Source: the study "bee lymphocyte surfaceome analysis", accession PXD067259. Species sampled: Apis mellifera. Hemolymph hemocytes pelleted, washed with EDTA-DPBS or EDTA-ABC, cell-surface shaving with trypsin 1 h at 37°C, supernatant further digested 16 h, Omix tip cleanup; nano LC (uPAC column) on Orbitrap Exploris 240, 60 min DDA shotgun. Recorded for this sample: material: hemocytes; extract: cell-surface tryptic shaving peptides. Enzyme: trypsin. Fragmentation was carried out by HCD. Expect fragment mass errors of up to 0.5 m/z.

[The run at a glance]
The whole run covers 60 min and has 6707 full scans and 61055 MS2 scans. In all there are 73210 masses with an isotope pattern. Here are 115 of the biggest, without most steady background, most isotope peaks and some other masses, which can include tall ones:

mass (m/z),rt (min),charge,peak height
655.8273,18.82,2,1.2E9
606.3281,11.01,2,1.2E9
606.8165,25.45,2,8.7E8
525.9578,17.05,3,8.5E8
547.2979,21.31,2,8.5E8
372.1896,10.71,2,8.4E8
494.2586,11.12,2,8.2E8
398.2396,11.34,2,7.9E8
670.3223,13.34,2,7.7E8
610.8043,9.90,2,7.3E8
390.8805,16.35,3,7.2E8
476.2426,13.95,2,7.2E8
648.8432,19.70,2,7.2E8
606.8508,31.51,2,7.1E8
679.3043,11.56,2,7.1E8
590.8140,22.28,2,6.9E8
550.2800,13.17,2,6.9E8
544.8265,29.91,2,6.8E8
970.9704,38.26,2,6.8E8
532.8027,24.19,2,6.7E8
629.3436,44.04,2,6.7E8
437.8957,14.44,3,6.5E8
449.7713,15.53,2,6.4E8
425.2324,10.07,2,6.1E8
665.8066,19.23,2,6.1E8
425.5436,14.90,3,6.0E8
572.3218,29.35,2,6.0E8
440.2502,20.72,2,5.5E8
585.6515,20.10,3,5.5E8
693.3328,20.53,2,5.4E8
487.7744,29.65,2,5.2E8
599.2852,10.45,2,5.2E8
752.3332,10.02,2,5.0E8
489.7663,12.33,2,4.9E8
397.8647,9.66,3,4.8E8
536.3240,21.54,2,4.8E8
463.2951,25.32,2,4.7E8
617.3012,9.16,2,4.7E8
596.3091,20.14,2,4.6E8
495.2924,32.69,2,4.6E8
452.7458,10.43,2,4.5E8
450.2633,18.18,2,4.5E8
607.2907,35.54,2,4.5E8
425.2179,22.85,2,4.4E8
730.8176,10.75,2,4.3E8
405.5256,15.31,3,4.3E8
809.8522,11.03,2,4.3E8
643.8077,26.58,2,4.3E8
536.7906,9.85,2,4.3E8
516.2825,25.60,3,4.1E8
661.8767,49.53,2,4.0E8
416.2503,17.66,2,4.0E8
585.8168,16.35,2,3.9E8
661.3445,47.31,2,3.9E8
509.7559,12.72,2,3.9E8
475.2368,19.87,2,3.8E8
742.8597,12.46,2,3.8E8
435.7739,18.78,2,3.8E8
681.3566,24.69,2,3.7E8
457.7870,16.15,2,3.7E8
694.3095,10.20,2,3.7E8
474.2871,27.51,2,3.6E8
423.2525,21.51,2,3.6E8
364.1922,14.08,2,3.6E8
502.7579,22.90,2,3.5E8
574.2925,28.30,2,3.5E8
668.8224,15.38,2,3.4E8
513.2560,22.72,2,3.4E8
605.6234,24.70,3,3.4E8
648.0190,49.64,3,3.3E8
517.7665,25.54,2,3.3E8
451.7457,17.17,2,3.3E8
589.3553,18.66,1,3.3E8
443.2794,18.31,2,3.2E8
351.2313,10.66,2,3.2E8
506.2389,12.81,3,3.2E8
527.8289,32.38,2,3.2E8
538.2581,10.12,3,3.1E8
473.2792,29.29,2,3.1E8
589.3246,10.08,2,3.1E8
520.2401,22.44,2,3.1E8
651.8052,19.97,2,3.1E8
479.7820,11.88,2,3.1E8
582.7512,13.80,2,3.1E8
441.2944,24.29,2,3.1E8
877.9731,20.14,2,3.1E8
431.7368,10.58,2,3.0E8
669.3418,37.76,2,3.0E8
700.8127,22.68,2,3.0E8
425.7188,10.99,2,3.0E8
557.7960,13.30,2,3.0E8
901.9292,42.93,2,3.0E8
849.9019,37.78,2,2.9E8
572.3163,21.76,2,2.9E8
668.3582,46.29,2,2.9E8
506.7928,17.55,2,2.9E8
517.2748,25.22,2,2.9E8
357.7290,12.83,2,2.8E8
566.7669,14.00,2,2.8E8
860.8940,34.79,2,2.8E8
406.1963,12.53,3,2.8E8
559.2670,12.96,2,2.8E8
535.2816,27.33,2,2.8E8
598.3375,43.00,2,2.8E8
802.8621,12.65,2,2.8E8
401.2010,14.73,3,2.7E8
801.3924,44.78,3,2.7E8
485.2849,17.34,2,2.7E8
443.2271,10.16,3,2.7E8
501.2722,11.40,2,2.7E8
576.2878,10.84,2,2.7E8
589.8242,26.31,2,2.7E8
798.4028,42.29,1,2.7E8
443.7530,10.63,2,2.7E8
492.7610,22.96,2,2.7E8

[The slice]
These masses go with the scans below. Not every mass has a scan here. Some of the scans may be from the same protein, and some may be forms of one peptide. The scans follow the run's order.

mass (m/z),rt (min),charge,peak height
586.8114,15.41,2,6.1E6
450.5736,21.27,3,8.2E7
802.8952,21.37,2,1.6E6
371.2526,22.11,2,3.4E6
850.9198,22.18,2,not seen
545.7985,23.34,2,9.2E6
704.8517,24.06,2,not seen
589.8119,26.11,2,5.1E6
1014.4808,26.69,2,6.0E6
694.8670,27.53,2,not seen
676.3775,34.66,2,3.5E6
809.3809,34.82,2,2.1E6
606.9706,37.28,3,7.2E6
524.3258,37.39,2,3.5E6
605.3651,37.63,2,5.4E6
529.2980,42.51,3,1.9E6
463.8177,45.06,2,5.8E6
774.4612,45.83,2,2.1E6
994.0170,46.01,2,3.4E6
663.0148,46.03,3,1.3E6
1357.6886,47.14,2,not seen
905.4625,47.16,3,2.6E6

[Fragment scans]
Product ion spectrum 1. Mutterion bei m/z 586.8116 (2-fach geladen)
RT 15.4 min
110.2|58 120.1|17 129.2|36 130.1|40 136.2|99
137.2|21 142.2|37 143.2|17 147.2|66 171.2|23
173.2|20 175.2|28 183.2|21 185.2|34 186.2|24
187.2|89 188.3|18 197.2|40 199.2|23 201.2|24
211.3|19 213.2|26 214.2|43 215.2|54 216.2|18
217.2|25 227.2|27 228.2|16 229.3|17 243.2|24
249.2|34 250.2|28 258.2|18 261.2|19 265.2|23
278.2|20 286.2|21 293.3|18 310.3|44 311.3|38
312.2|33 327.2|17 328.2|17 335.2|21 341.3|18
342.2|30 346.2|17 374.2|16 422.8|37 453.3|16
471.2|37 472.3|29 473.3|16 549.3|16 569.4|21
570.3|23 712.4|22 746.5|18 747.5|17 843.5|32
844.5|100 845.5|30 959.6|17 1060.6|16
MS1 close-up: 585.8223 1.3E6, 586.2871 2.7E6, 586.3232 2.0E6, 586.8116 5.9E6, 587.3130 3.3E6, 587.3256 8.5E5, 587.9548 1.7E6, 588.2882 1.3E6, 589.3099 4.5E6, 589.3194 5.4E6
Best match: not identified

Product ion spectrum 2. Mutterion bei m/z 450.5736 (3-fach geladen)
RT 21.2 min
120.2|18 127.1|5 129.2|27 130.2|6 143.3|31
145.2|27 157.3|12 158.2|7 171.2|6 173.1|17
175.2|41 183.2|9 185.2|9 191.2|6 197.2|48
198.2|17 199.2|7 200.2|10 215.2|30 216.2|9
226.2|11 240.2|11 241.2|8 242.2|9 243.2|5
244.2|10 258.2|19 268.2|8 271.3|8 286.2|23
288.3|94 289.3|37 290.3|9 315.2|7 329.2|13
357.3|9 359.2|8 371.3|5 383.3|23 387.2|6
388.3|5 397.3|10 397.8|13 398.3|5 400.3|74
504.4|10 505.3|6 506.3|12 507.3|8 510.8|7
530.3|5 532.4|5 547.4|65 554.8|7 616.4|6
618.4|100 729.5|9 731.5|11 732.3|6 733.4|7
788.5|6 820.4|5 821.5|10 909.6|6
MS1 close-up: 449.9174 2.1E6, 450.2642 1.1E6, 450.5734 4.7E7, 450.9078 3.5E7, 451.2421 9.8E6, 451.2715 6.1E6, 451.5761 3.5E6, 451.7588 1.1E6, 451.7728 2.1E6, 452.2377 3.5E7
Best match: no peptide assigned

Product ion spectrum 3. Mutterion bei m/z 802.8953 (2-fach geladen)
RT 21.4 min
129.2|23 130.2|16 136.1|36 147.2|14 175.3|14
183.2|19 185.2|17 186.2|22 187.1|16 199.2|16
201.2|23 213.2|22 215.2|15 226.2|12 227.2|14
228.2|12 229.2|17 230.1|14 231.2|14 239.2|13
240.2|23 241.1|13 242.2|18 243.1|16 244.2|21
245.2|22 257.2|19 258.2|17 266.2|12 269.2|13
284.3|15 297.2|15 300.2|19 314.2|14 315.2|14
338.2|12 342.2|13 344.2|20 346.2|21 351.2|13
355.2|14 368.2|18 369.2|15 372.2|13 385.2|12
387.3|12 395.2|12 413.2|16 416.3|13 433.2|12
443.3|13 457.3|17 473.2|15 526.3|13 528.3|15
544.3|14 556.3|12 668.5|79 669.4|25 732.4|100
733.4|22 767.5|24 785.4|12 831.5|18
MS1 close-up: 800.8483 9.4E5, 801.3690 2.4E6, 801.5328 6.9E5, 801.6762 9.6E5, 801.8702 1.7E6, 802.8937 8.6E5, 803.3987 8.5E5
Best match: none found

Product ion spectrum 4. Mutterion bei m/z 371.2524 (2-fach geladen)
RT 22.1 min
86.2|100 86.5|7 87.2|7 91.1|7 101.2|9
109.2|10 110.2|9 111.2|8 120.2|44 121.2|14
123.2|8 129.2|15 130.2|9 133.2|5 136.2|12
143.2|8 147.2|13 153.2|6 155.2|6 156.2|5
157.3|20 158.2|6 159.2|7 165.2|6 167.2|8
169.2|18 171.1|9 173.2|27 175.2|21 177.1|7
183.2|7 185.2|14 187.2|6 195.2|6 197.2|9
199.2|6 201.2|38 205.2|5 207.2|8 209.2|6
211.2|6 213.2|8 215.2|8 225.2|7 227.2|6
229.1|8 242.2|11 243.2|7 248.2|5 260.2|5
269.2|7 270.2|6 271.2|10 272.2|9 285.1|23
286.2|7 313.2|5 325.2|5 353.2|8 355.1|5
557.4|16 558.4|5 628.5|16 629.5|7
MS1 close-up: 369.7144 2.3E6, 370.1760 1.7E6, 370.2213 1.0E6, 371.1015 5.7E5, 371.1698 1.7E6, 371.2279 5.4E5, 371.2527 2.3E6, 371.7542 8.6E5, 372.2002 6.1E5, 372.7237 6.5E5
Best match: IAGIVLR (moderate, 80%)
Protein: 28S ribosomal protein S24, mitochondrial (552152, A0A7M7R8J2), if the peptide is right
Peaks accounted for: y1 175.2, a2 or y1-H2O 157.3, y6 628.5, y5 557.4, b2 185.2, b3 242.2, y2-NH3 271.2, b2-H2O 167.2, y6 iso1 629.5, y5 iso1 558.4

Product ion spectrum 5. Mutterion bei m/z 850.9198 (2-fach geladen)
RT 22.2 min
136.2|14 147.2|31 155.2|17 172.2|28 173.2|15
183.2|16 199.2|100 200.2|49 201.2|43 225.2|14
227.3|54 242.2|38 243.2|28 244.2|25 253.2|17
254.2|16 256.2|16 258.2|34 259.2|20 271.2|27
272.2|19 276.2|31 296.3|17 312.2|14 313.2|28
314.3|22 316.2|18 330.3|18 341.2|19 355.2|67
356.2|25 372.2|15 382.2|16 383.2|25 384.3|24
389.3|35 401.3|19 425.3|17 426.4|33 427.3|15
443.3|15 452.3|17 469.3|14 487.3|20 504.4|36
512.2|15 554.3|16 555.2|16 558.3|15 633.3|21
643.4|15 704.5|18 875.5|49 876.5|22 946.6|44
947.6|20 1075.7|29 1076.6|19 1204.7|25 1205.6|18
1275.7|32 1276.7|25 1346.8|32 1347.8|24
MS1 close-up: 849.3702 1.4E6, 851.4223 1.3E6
Best match: LLQAAEEAGNAEDIEK (very high, 99%)
Protein: Flap endonuclease 1 (412308, A0A7M7GM28)
Peaks accounted for: a2 199.2, b3 355.2, b2 227.3, y8 875.5, y9 946.6, y4 504.4, y3 389.3, b4 426.4, y13 1346.8, y12 1275.7, y1 147.2, y2 276.2, y10 1075.7, y12 iso1 1276.7, y11 1204.7, y13 iso1 1347.8, y8 iso1 876.5, y5 633.3, y9 iso1 947.6, y4-NH3 487.3, y10 iso1 1076.6, y6 704.5, y11 iso1 1205.6

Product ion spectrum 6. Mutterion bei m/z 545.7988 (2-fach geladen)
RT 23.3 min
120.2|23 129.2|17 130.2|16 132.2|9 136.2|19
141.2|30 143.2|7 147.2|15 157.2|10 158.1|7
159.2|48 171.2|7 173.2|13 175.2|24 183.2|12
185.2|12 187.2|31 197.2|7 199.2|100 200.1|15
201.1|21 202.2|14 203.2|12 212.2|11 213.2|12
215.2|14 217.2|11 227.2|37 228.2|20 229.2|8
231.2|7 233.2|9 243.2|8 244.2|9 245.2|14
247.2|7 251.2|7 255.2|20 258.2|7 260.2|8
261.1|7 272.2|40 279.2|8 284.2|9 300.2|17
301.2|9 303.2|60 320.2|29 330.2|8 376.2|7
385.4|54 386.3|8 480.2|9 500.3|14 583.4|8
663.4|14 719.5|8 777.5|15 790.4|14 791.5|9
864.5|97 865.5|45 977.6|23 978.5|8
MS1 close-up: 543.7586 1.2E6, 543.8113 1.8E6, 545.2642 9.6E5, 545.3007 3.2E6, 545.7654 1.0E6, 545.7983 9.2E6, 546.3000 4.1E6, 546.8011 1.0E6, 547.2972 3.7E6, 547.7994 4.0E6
Best match: ILSNYDLPR (very high, 99%)
Protein: NADH dehydrogenase [ubiquinone] 1 alpha subcomplex subunit 6 (551042, A0A7M7R7S1)
Peaks accounted for: a2 199.2, y7 864.5, y3 385.4, y7 iso1 865.5, y2 272.2, b2 227.2, y1 175.2, y8 977.6, y2-NH3 255.2, Y immonium 136.2, y6 777.5, y4 500.3, y5 663.4, y1-H2O 157.2, y3 iso1 386.3, y8 iso1 978.5

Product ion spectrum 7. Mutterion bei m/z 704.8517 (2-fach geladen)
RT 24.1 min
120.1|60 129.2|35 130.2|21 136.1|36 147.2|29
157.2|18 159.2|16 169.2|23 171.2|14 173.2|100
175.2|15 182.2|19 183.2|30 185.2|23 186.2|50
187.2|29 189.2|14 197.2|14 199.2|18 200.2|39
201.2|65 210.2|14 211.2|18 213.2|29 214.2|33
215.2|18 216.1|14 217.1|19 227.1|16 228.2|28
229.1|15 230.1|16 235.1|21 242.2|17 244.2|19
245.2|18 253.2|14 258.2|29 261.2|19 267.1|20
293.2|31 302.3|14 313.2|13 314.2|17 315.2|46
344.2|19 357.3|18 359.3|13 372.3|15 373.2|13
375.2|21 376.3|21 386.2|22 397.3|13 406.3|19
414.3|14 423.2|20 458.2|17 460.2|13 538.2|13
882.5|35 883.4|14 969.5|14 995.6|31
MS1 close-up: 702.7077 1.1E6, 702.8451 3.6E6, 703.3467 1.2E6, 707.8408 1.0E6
Best match: TVNVISQEDFEK (very high, 99%)
Protein: La-related protein 1 (LOC724517, A0A7M7LMW4)
Peaks accounted for: a2 173.2, b2 201.2, F immonium 120.1, b3 315.2, y1-H2O 129.2, y7 882.5, y8 995.6, b2-H2O 183.2, y1 147.2, a4 386.2, y3 423.2, y3-NH3 406.3, b9-NH3 969.5, b4 414.3, y7 iso1 883.4, y4 538.2, b4-NH3 397.3

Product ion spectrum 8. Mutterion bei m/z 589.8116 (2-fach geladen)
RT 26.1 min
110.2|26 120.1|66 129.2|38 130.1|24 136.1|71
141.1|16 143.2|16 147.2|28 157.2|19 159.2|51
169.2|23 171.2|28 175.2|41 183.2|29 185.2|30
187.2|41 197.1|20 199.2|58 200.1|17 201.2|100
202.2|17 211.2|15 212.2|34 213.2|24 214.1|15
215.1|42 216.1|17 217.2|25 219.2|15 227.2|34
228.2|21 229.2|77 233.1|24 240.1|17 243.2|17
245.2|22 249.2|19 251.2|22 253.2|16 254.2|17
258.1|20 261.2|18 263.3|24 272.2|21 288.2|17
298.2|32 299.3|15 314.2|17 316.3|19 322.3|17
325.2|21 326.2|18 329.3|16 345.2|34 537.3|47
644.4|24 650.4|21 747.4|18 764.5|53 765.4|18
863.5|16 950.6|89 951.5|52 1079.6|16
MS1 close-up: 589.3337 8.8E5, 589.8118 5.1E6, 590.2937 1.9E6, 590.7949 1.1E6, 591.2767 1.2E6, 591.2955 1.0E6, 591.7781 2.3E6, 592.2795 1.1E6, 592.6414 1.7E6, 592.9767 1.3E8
Best match: VESVNLSQFR (very high, 99%)
Protein: La-related protein 1 (LOC724517, A0A7M7LMW4)
Peaks accounted for: a2 201.2, y8 950.6, b2 229.2, F immonium 120.1, y6 764.5, y8 iso1 951.5, y4 537.3, y1 175.2, b3-H2O 298.2, y5 650.4, y1-H2O 157.2, b3 316.3, y6-NH3 747.4, y6 iso1 765.4, y2 322.3, a3 288.2, y9 1079.6, y7 863.5, b2-H2O 211.2

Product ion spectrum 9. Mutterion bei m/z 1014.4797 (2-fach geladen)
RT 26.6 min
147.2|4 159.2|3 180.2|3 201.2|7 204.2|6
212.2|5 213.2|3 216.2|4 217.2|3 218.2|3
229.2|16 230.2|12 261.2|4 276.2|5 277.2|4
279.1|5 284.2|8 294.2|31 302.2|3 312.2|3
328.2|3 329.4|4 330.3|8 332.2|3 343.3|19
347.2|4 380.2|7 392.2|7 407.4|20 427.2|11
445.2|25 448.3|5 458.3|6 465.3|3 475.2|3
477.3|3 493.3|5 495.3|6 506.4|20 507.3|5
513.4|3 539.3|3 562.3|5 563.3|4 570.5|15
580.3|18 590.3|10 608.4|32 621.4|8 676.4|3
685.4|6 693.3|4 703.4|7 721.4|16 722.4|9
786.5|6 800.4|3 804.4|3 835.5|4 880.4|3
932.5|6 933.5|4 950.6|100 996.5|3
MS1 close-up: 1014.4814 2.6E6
Best match: STIYTGSHDGYITNWNAK (high, 90%)
Protein: Actin-interacting protein 1 (412495, A0A7M7RAR1)
Peaks accounted for: b3-H2O 284.2, y2-NH3 201.2, y1 147.2, y3 332.2, W immonium 159.2, b4 465.3, b3 302.2

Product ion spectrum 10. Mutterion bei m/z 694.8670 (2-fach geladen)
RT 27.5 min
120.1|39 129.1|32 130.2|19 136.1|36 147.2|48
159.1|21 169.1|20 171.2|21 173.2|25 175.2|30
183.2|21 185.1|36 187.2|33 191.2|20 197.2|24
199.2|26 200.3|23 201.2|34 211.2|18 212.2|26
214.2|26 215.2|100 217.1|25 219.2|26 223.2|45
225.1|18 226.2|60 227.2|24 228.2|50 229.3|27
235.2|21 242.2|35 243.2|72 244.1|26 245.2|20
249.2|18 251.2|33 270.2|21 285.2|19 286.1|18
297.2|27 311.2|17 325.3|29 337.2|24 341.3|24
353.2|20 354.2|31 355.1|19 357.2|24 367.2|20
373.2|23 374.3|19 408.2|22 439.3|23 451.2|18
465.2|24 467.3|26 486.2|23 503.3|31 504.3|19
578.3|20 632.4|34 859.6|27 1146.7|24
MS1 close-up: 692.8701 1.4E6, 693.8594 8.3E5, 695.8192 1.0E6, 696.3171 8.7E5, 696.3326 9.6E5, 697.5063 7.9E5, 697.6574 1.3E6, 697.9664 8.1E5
Best match: LESSLNLEENIK (very high, 99%)
Protein: Large ribosomal subunit protein bL32m (LOC413398, A0A7M7R8S5)
Peaks accounted for: a2 215.2, b2 243.2, y1 147.2, y2-H2O 242.2, y5 632.4, y1-H2O 129.1, y4 503.3, y7 859.6, y10 1146.7, y6++ 373.2, y3 374.3, b2-H2O 225.1

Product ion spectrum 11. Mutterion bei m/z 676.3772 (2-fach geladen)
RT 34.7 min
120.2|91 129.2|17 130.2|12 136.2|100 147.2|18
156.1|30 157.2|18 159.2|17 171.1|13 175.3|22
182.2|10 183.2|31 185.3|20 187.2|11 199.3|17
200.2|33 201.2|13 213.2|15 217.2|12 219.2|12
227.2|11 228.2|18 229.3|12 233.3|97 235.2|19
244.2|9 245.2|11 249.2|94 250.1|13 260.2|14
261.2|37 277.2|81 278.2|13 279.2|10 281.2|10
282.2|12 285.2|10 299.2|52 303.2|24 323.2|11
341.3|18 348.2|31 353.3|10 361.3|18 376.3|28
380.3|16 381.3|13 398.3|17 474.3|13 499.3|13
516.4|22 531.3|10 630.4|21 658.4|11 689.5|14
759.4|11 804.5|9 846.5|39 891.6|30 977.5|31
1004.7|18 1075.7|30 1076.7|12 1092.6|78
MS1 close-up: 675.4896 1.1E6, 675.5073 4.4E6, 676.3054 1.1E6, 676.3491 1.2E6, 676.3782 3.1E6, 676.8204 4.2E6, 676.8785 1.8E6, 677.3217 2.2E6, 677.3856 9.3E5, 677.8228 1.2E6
Best match: IYALSDTNLTLK (very high, 99%)
Protein: Actin-interacting protein 1 (412495, A0A7M7RAR1)
Peaks accounted for: Y immonium 136.2, a2 249.2, b2 277.2, b10 1092.6, b3 348.2, y8 891.6, y10 1075.7, y1 147.2, y3 361.3, y9 1004.7, y1-H2O 129.2, y6 689.5, y2 260.2, y4 474.3, y10 iso1 1076.7, y7 804.5

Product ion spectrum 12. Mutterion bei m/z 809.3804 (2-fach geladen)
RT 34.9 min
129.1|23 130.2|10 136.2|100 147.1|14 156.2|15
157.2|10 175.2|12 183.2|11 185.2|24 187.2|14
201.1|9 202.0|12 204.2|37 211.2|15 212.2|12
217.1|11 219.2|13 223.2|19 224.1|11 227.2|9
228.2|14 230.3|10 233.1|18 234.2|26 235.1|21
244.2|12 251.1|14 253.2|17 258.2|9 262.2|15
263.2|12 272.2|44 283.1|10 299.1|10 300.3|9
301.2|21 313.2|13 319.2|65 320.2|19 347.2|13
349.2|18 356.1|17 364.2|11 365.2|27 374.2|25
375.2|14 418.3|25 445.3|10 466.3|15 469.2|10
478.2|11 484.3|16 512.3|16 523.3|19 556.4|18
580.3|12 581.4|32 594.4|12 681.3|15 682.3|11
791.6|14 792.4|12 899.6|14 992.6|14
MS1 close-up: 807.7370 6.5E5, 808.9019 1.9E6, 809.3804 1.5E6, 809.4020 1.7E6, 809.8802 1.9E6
Best match: YSPSGNLFASAGFDGK (very high, 99%)
Protein: Actin-interacting protein 1 (412495, A0A7M7RAR1)
Peaks accounted for: y3 319.2, y2 204.2, y1-H2O 129.1, y3-H2O 301.2, y5 523.3, a2 223.2, b2-H2O 233.1, y7 681.3, y4 466.3, b2 251.1, y9 899.6, y1 147.1, y6 594.4

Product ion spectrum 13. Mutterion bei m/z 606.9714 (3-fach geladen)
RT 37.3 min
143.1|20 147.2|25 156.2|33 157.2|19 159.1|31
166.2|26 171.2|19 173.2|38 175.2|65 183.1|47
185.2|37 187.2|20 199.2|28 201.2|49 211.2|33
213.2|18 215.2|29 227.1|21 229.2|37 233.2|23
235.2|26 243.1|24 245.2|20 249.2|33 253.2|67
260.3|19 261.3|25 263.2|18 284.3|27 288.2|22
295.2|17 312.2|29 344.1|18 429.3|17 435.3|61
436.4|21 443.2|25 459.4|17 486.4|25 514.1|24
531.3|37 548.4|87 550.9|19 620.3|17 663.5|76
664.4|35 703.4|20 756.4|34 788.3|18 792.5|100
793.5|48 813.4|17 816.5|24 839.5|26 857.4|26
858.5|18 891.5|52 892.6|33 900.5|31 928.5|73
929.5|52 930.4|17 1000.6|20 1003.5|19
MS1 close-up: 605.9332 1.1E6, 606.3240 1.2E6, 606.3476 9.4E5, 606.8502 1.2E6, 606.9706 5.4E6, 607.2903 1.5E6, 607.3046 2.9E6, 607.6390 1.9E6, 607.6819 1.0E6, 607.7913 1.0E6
Best match: DGNRPSETAVEDIFIR (very high, 99%)
Protein: 28S ribosomal protein S24, mitochondrial (552152, A0A7M7R8J2)
Peaks accounted for: y6 792.5, y4 548.4, y5 663.5, b9 928.5, y1 175.2, y3 435.3, y7 891.5, b9 iso1 929.5, y6 iso1 793.5, b2 173.2, y5 iso1 664.4, b7 756.4, y7 iso1 892.6, b8 857.4, b4 443.2, y2 288.2, y3 iso1 436.4, b8 iso1 858.5, b8++ 429.3

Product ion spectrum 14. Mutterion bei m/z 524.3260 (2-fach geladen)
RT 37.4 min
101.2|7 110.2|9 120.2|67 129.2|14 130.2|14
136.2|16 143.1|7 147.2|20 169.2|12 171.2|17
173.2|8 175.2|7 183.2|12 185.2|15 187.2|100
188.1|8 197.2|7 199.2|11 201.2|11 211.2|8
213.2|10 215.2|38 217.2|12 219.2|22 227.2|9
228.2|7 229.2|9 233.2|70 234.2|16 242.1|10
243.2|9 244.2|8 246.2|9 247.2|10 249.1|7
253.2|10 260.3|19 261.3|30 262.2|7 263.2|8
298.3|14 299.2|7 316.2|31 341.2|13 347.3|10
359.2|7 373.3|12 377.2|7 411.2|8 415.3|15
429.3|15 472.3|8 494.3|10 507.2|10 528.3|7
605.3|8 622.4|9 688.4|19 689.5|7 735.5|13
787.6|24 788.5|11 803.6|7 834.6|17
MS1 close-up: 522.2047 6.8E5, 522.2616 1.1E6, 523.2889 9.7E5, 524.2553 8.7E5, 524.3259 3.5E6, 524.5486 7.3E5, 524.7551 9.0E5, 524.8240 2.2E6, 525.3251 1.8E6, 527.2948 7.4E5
Best match: LFVSEVIIK (very high, 99%)
Protein: 28S ribosomal protein S24, mitochondrial (552152, A0A7M7R8J2)
Peaks accounted for: a2 233.2, F immonium 120.2, b2 261.3, y7 787.6, y1 147.2, y2 260.3, y6 688.4, b4-H2O 429.3, y1-NH3 130.2, y1-H2O 129.2, y3 373.3, y4 472.3, y6 iso1 689.5

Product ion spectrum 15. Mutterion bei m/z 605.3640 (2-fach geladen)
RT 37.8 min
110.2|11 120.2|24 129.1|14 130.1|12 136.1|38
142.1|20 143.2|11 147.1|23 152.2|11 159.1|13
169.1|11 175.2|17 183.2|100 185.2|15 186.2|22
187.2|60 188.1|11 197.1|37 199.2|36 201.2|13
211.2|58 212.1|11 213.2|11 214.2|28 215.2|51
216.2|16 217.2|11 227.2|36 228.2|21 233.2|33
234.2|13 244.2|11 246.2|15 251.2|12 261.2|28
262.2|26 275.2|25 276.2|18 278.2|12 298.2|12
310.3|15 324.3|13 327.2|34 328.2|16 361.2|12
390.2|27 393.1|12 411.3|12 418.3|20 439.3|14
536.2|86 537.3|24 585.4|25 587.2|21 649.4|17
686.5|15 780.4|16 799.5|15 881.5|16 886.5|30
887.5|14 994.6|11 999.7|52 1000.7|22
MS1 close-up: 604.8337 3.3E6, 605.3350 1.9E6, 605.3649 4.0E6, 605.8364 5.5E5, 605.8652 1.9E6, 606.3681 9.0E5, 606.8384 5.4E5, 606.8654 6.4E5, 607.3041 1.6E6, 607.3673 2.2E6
Best match: PILSLTPIEAR (very high, 99%)
Protein: NADH dehydrogenase [ubiquinone] 1 alpha subcomplex subunit 6 (551042, A0A7M7R7S1)
Peaks accounted for: a2 183.2, b2 211.2, y9 999.7, y8 886.5, y5 585.4, y9 iso1 1000.7, y1 175.2, y2 246.2, y6 686.5, y7 799.5, y8 iso1 887.5, b3 324.3, b4 411.3

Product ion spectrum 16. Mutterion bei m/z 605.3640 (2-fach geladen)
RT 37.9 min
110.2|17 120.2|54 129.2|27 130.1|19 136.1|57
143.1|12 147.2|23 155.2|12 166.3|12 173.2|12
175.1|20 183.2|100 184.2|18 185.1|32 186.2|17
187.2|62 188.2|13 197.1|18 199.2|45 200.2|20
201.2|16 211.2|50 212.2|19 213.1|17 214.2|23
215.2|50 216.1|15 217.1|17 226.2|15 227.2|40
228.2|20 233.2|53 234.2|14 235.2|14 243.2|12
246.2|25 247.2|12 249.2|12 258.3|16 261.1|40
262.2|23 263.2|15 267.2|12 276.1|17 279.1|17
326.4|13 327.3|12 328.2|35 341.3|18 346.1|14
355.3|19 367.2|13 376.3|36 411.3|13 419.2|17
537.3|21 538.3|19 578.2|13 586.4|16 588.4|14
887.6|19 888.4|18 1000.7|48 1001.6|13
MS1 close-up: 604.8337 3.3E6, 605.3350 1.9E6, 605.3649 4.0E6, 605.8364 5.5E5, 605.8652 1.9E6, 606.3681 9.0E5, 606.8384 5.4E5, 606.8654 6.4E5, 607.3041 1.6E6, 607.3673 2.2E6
Best match: PILSLTPIEAR (very low, 30%) / PENKAILPISK (very low, 10%)
Protein: NADH dehydrogenase [ubiquinone] 1 alpha subcomplex subunit 6 (551042, A0A7M7R7S1), if the peptide is right
Fragments explained for the leading candidate: a2 183.2, b2 211.2, y2 246.2, y1 175.1, b4 411.3

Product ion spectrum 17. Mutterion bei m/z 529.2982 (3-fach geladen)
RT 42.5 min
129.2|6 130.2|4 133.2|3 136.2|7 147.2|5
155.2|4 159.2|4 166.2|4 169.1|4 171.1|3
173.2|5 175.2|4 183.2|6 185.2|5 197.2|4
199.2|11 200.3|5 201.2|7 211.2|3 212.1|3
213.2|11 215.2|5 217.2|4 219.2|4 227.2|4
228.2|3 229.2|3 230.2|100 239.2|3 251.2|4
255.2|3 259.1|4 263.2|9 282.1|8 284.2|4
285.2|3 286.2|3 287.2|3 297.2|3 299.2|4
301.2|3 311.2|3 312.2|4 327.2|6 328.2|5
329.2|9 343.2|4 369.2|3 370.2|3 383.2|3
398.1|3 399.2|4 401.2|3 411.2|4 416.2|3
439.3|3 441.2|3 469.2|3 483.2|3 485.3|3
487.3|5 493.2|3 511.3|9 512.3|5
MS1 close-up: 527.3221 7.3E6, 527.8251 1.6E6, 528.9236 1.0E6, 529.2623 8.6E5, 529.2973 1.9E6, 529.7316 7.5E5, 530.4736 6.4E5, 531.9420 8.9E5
Best match: unknown

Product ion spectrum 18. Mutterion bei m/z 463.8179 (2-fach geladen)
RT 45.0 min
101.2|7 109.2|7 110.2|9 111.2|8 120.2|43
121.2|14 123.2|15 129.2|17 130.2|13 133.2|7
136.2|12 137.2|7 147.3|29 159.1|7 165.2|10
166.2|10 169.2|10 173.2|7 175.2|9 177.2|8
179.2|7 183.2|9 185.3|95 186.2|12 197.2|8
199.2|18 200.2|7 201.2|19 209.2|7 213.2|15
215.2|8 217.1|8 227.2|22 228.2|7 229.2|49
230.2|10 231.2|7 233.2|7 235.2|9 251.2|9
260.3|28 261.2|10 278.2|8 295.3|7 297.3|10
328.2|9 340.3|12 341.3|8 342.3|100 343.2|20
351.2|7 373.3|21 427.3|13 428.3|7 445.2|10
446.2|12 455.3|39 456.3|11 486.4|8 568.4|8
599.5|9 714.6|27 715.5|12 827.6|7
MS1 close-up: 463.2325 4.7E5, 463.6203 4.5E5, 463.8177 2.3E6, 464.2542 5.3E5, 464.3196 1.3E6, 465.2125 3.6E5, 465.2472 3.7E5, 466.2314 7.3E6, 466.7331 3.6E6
Best match: VIDLLLIK (very high, 98%)
Protein: NADH dehydrogenase [ubiquinone] 1 alpha subcomplex subunit 6 (551042, A0A7M7R7S1)
Peaks accounted for: a2 185.3, y1 147.3, y2 260.3, y6 714.6, y3 373.3, y1-H2O 129.2, b2 213.2, y6 iso1 715.5, b3 328.2, y5 599.5, y4 486.4, y7 827.6

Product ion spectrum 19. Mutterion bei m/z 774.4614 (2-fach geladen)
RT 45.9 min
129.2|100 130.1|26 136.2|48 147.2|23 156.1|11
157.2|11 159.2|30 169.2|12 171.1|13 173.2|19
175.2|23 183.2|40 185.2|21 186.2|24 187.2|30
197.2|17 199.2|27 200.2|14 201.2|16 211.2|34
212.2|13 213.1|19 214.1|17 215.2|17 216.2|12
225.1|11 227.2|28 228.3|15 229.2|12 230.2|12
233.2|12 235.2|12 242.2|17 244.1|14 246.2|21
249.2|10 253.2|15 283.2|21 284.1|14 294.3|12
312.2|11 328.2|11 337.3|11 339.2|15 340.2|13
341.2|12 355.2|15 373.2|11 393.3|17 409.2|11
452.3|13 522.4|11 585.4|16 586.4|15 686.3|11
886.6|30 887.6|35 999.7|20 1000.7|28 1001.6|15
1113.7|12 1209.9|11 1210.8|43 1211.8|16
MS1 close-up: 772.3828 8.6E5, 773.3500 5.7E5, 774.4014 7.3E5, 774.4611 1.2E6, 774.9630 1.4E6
Against scan 15, this peptide measures about 338.19 Da heavier. The peaks in common include that scan's y1, y2, y5, y6, y8 and y9.
Best match: [-17.0265]-QVKPILSLTPIEAR (high, 90%)
Protein: NADH dehydrogenase [ubiquinone] 1 alpha subcomplex subunit 6 (551042, A0A7M7R7S1)
Peaks accounted for: a2 183.2, b2 211.2, y8 886.6, y1 175.2, y2 246.2, y9 999.7, y5 585.4, b3 339.2, y11 1209.9, y6 686.3

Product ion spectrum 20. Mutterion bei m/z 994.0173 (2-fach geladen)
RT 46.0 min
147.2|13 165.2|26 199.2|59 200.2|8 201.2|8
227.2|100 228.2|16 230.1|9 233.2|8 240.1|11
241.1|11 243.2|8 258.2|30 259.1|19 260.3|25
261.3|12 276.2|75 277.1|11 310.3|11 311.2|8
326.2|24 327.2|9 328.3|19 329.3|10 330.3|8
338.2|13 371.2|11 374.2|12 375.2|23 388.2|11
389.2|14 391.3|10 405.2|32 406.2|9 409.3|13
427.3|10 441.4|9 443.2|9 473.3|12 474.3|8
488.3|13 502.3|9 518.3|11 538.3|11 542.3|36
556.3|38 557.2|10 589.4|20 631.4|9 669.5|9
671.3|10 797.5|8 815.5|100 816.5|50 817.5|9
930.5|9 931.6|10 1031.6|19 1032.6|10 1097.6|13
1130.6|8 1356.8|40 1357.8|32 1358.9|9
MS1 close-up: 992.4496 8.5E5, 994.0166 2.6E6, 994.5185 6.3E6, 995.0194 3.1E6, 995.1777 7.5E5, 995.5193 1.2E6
Best match: LLFQEPEVTDPETIDLK (very high, 99%)
Protein: Flap endonuclease 1 (412308, A0A7M7GM28)
Peaks accounted for: y7 815.5, b2 227.2, a2 199.2, y7 iso1 816.5, y12 1356.8, y12 iso1 1357.8, y2 260.3, y3 375.2, y5 589.4, y9 1031.6, y4 488.3, y1 147.2, b3 374.2, y9 iso1 1032.6, y8 930.5, b4 502.3, b5 631.4, y2-NH3 243.2, y10 1130.6, y7-H2O 797.5

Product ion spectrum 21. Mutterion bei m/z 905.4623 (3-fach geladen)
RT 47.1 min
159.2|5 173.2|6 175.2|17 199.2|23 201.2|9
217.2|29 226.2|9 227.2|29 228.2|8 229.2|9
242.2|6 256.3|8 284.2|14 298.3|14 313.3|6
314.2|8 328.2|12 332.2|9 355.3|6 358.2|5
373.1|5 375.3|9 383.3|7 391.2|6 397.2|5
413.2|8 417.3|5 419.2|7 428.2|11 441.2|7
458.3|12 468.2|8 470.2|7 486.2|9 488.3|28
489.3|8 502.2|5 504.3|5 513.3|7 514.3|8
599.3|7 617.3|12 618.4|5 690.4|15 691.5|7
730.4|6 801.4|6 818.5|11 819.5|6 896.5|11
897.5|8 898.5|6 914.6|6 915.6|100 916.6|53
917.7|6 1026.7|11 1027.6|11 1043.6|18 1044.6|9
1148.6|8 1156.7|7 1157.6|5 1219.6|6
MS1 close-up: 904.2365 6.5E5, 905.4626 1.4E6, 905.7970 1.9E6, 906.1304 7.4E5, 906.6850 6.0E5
Best match: LLAPESTSDLSTDDLLQPQSDISIR (very high, 99%)
Protein: Lysosomal dipeptide transporter MFSD1 (408634, A0A7M7R2X1)
Peaks accounted for: y8 915.6, y8 iso1 916.6, b2 227.2, y4 488.3, a2 199.2, y9 1043.6, y1 175.2, y6 690.4, b3 298.3, b10 1027.6, y9-NH3 1026.7, y7 818.5, b9-H2O 896.5, y9 iso1 1044.6, y3 375.3, y4 iso1 489.3, y10 1156.7, y6 iso1 691.5, y7 iso1 819.5, b9 914.6, y10 iso1 1157.6, y3-NH3 358.2

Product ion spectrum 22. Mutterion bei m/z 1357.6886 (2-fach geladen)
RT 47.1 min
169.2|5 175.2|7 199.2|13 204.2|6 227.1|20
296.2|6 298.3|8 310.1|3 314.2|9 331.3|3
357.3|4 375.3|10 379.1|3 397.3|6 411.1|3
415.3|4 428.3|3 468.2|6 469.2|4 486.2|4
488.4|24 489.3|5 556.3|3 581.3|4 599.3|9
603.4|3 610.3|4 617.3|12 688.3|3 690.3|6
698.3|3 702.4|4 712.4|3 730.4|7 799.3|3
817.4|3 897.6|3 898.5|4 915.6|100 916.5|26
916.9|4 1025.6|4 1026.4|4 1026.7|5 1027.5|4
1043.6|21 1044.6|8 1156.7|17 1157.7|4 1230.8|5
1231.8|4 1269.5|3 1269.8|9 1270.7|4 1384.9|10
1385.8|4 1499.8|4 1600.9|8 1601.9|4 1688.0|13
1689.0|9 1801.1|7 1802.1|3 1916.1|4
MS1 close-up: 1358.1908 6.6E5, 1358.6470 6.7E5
Same neutral mass as scan 21, in a different charge state and at about the same time. Shared peaks include scan 21's b3, y1, y3, y4, y6, y8, y9 and y10.
Best match: LLAPESTSDLSTDDLLQPQSDISIR (very high, 99%)
Protein: Lysosomal dipeptide transporter MFSD1 (408634, A0A7M7R2X1)
Peaks accounted for: y8 915.6, y8 iso1 916.5, y4 488.4, y9 1043.6, b2 227.1, y10 1156.7, a2 199.2, y15 1688.0, y12 1384.9, y3 375.3, y15 iso1 1689.0, y11 1269.8, y9 iso1 1044.6, b3 298.3, y14 1600.9, y1 175.2, y16 1801.1, y6 690.3, y9-NH3 1026.7, y4 iso1 489.3, y14 iso1 1601.9, y8-NH3 898.5, y12 iso1 1385.8, y9-H2O 1025.6, y11 iso1 1270.7, y10 iso1 1157.7, y17 1916.1, y3-H2O 357.3, y13 1499.8, y5 603.4, y8-H2O 897.6, b7 712.4, y16 iso1 1802.1

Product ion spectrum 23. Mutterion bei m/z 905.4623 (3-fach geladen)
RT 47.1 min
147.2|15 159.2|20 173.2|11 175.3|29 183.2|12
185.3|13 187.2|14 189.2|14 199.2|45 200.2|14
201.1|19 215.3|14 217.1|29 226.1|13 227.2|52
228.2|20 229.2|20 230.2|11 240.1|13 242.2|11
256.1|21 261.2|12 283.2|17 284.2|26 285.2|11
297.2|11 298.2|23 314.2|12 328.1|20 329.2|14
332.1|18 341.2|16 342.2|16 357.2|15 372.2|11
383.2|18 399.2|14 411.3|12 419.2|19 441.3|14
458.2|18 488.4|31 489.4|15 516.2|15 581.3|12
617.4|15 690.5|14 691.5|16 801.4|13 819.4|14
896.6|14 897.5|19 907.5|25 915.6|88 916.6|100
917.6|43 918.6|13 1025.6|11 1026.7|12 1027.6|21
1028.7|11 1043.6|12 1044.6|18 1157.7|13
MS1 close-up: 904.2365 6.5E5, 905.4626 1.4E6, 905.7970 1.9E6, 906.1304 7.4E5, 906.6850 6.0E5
The same precursor as scan 21 and at about the same time. Recurring here: that scan's b2, b3, b10, y1, y4, y6, y8 and y9.
Best match: LLAPESTSDLSTDDLLQPQSDISIR (high, 90%)
Protein: Lysosomal dipeptide transporter MFSD1 (408634, A0A7M7R2X1)
Peaks accounted for: y8 915.6, b2 227.2, a2 199.2, y4 488.4, y1 175.3, b3 298.2, b10 1027.6, y8-H2O 897.5, y6 690.5, y9 1043.6, b10 iso1 1028.7, y9-H2O 1025.6

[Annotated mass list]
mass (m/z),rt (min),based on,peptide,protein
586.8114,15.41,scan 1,unassigned,-
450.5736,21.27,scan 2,unassigned,-
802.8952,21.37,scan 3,unassigned,-
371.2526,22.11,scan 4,IAGIVLR (uncertain),"28S ribosomal protein S24, mitochondrial (A0A7M7R8J2), if the peptide is right"
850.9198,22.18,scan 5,LLQAAEEAGNAEDIEK,Flap endonuclease 1 (A0A7M7GM28)
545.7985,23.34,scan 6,ILSNYDLPR,NADH dehydrogenase [ubiquinone] 1 alpha subcomplex subunit 6 (A0A7M7R7S1)
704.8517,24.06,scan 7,TVNVISQEDFEK,La-related protein 1 (A0A7M7LMW4)
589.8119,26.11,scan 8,VESVNLSQFR,La-related protein 1 (A0A7M7LMW4)
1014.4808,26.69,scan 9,STIYTGSHDGYITNWNAK,Actin-interacting protein 1 (A0A7M7RAR1)
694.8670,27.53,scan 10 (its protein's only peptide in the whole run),LESSLNLEENIK,Large ribosomal subunit protein bL32m (A0A7M7R8S5) (rests on one peptide)
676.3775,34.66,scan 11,IYALSDTNLTLK,Actin-interacting protein 1 (A0A7M7RAR1)
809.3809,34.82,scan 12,YSPSGNLFASAGFDGK,Actin-interacting protein 1 (A0A7M7RAR1)
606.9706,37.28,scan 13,DGNRPSETAVEDIFIR,"28S ribosomal protein S24, mitochondrial (A0A7M7R8J2)"
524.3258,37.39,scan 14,LFVSEVIIK,"28S ribosomal protein S24, mitochondrial (A0A7M7R8J2)"
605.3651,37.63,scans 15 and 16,PILSLTPIEAR,NADH dehydrogenase [ubiquinone] 1 alpha subcomplex subunit 6 (A0A7M7R7S1)
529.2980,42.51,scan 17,unassigned,-
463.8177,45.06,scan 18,VIDLLLIK,NADH dehydrogenase [ubiquinone] 1 alpha subcomplex subunit 6 (A0A7M7R7S1)
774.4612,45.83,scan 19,[-17.0265]-QVKPILSLTPIEAR,NADH dehydrogenase [ubiquinone] 1 alpha subcomplex subunit 6 (A0A7M7R7S1)
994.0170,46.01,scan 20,LLFQEPEVTDPETIDLK,Flap endonuclease 1 (A0A7M7GM28)
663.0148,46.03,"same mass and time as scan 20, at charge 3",LLFQEPEVTDPETIDLK,Flap endonuclease 1 (A0A7M7GM28)
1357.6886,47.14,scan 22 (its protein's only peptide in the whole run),LLAPESTSDLSTDDLLQPQSDISIR,Lysosomal dipeptide transporter MFSD1 (A0A7M7R2X1) (rests on one peptide)
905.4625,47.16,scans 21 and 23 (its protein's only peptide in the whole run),LLAPESTSDLSTDDLLQPQSDISIR,Lysosomal dipeptide transporter MFSD1 (A0A7M7R2X1) (rests on one peptide)

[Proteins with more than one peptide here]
- Scans 5 and 20: 2 peptides of Flap endonuclease 1 (412308, A0A7M7GM28). These scans cover residues 110-125 and 281-297 of its 379 residues.
- Scans 6, 15, 18 and 19: 4 peptides of NADH dehydrogenase [ubiquinone] 1 alpha subcomplex subunit 6 (551042, A0A7M7R7S1). These scans cover residues 11-24, 41-49 and 73-80 of its 122 residues. Scan 16 may belong here too.
- Scans 7 and 8: 2 peptides of La-related protein 1 (LOC724517, A0A7M7LMW4). These scans cover residues 891-902 and 1274-1283 of its 1369 residues.
- Scans 9, 11 and 12: 3 peptides of Actin-interacting protein 1 (412495, A0A7M7RAR1). These scans cover residues 197-212, 332-349 and 466-477 of its 603 residues.
- Scans 13 and 14: 2 peptides of 28S ribosomal protein S24, mitochondrial (552152, A0A7M7R8J2). These scans cover residues 72-87 and 97-105 of its 163 residues. Scan 4 may belong here too.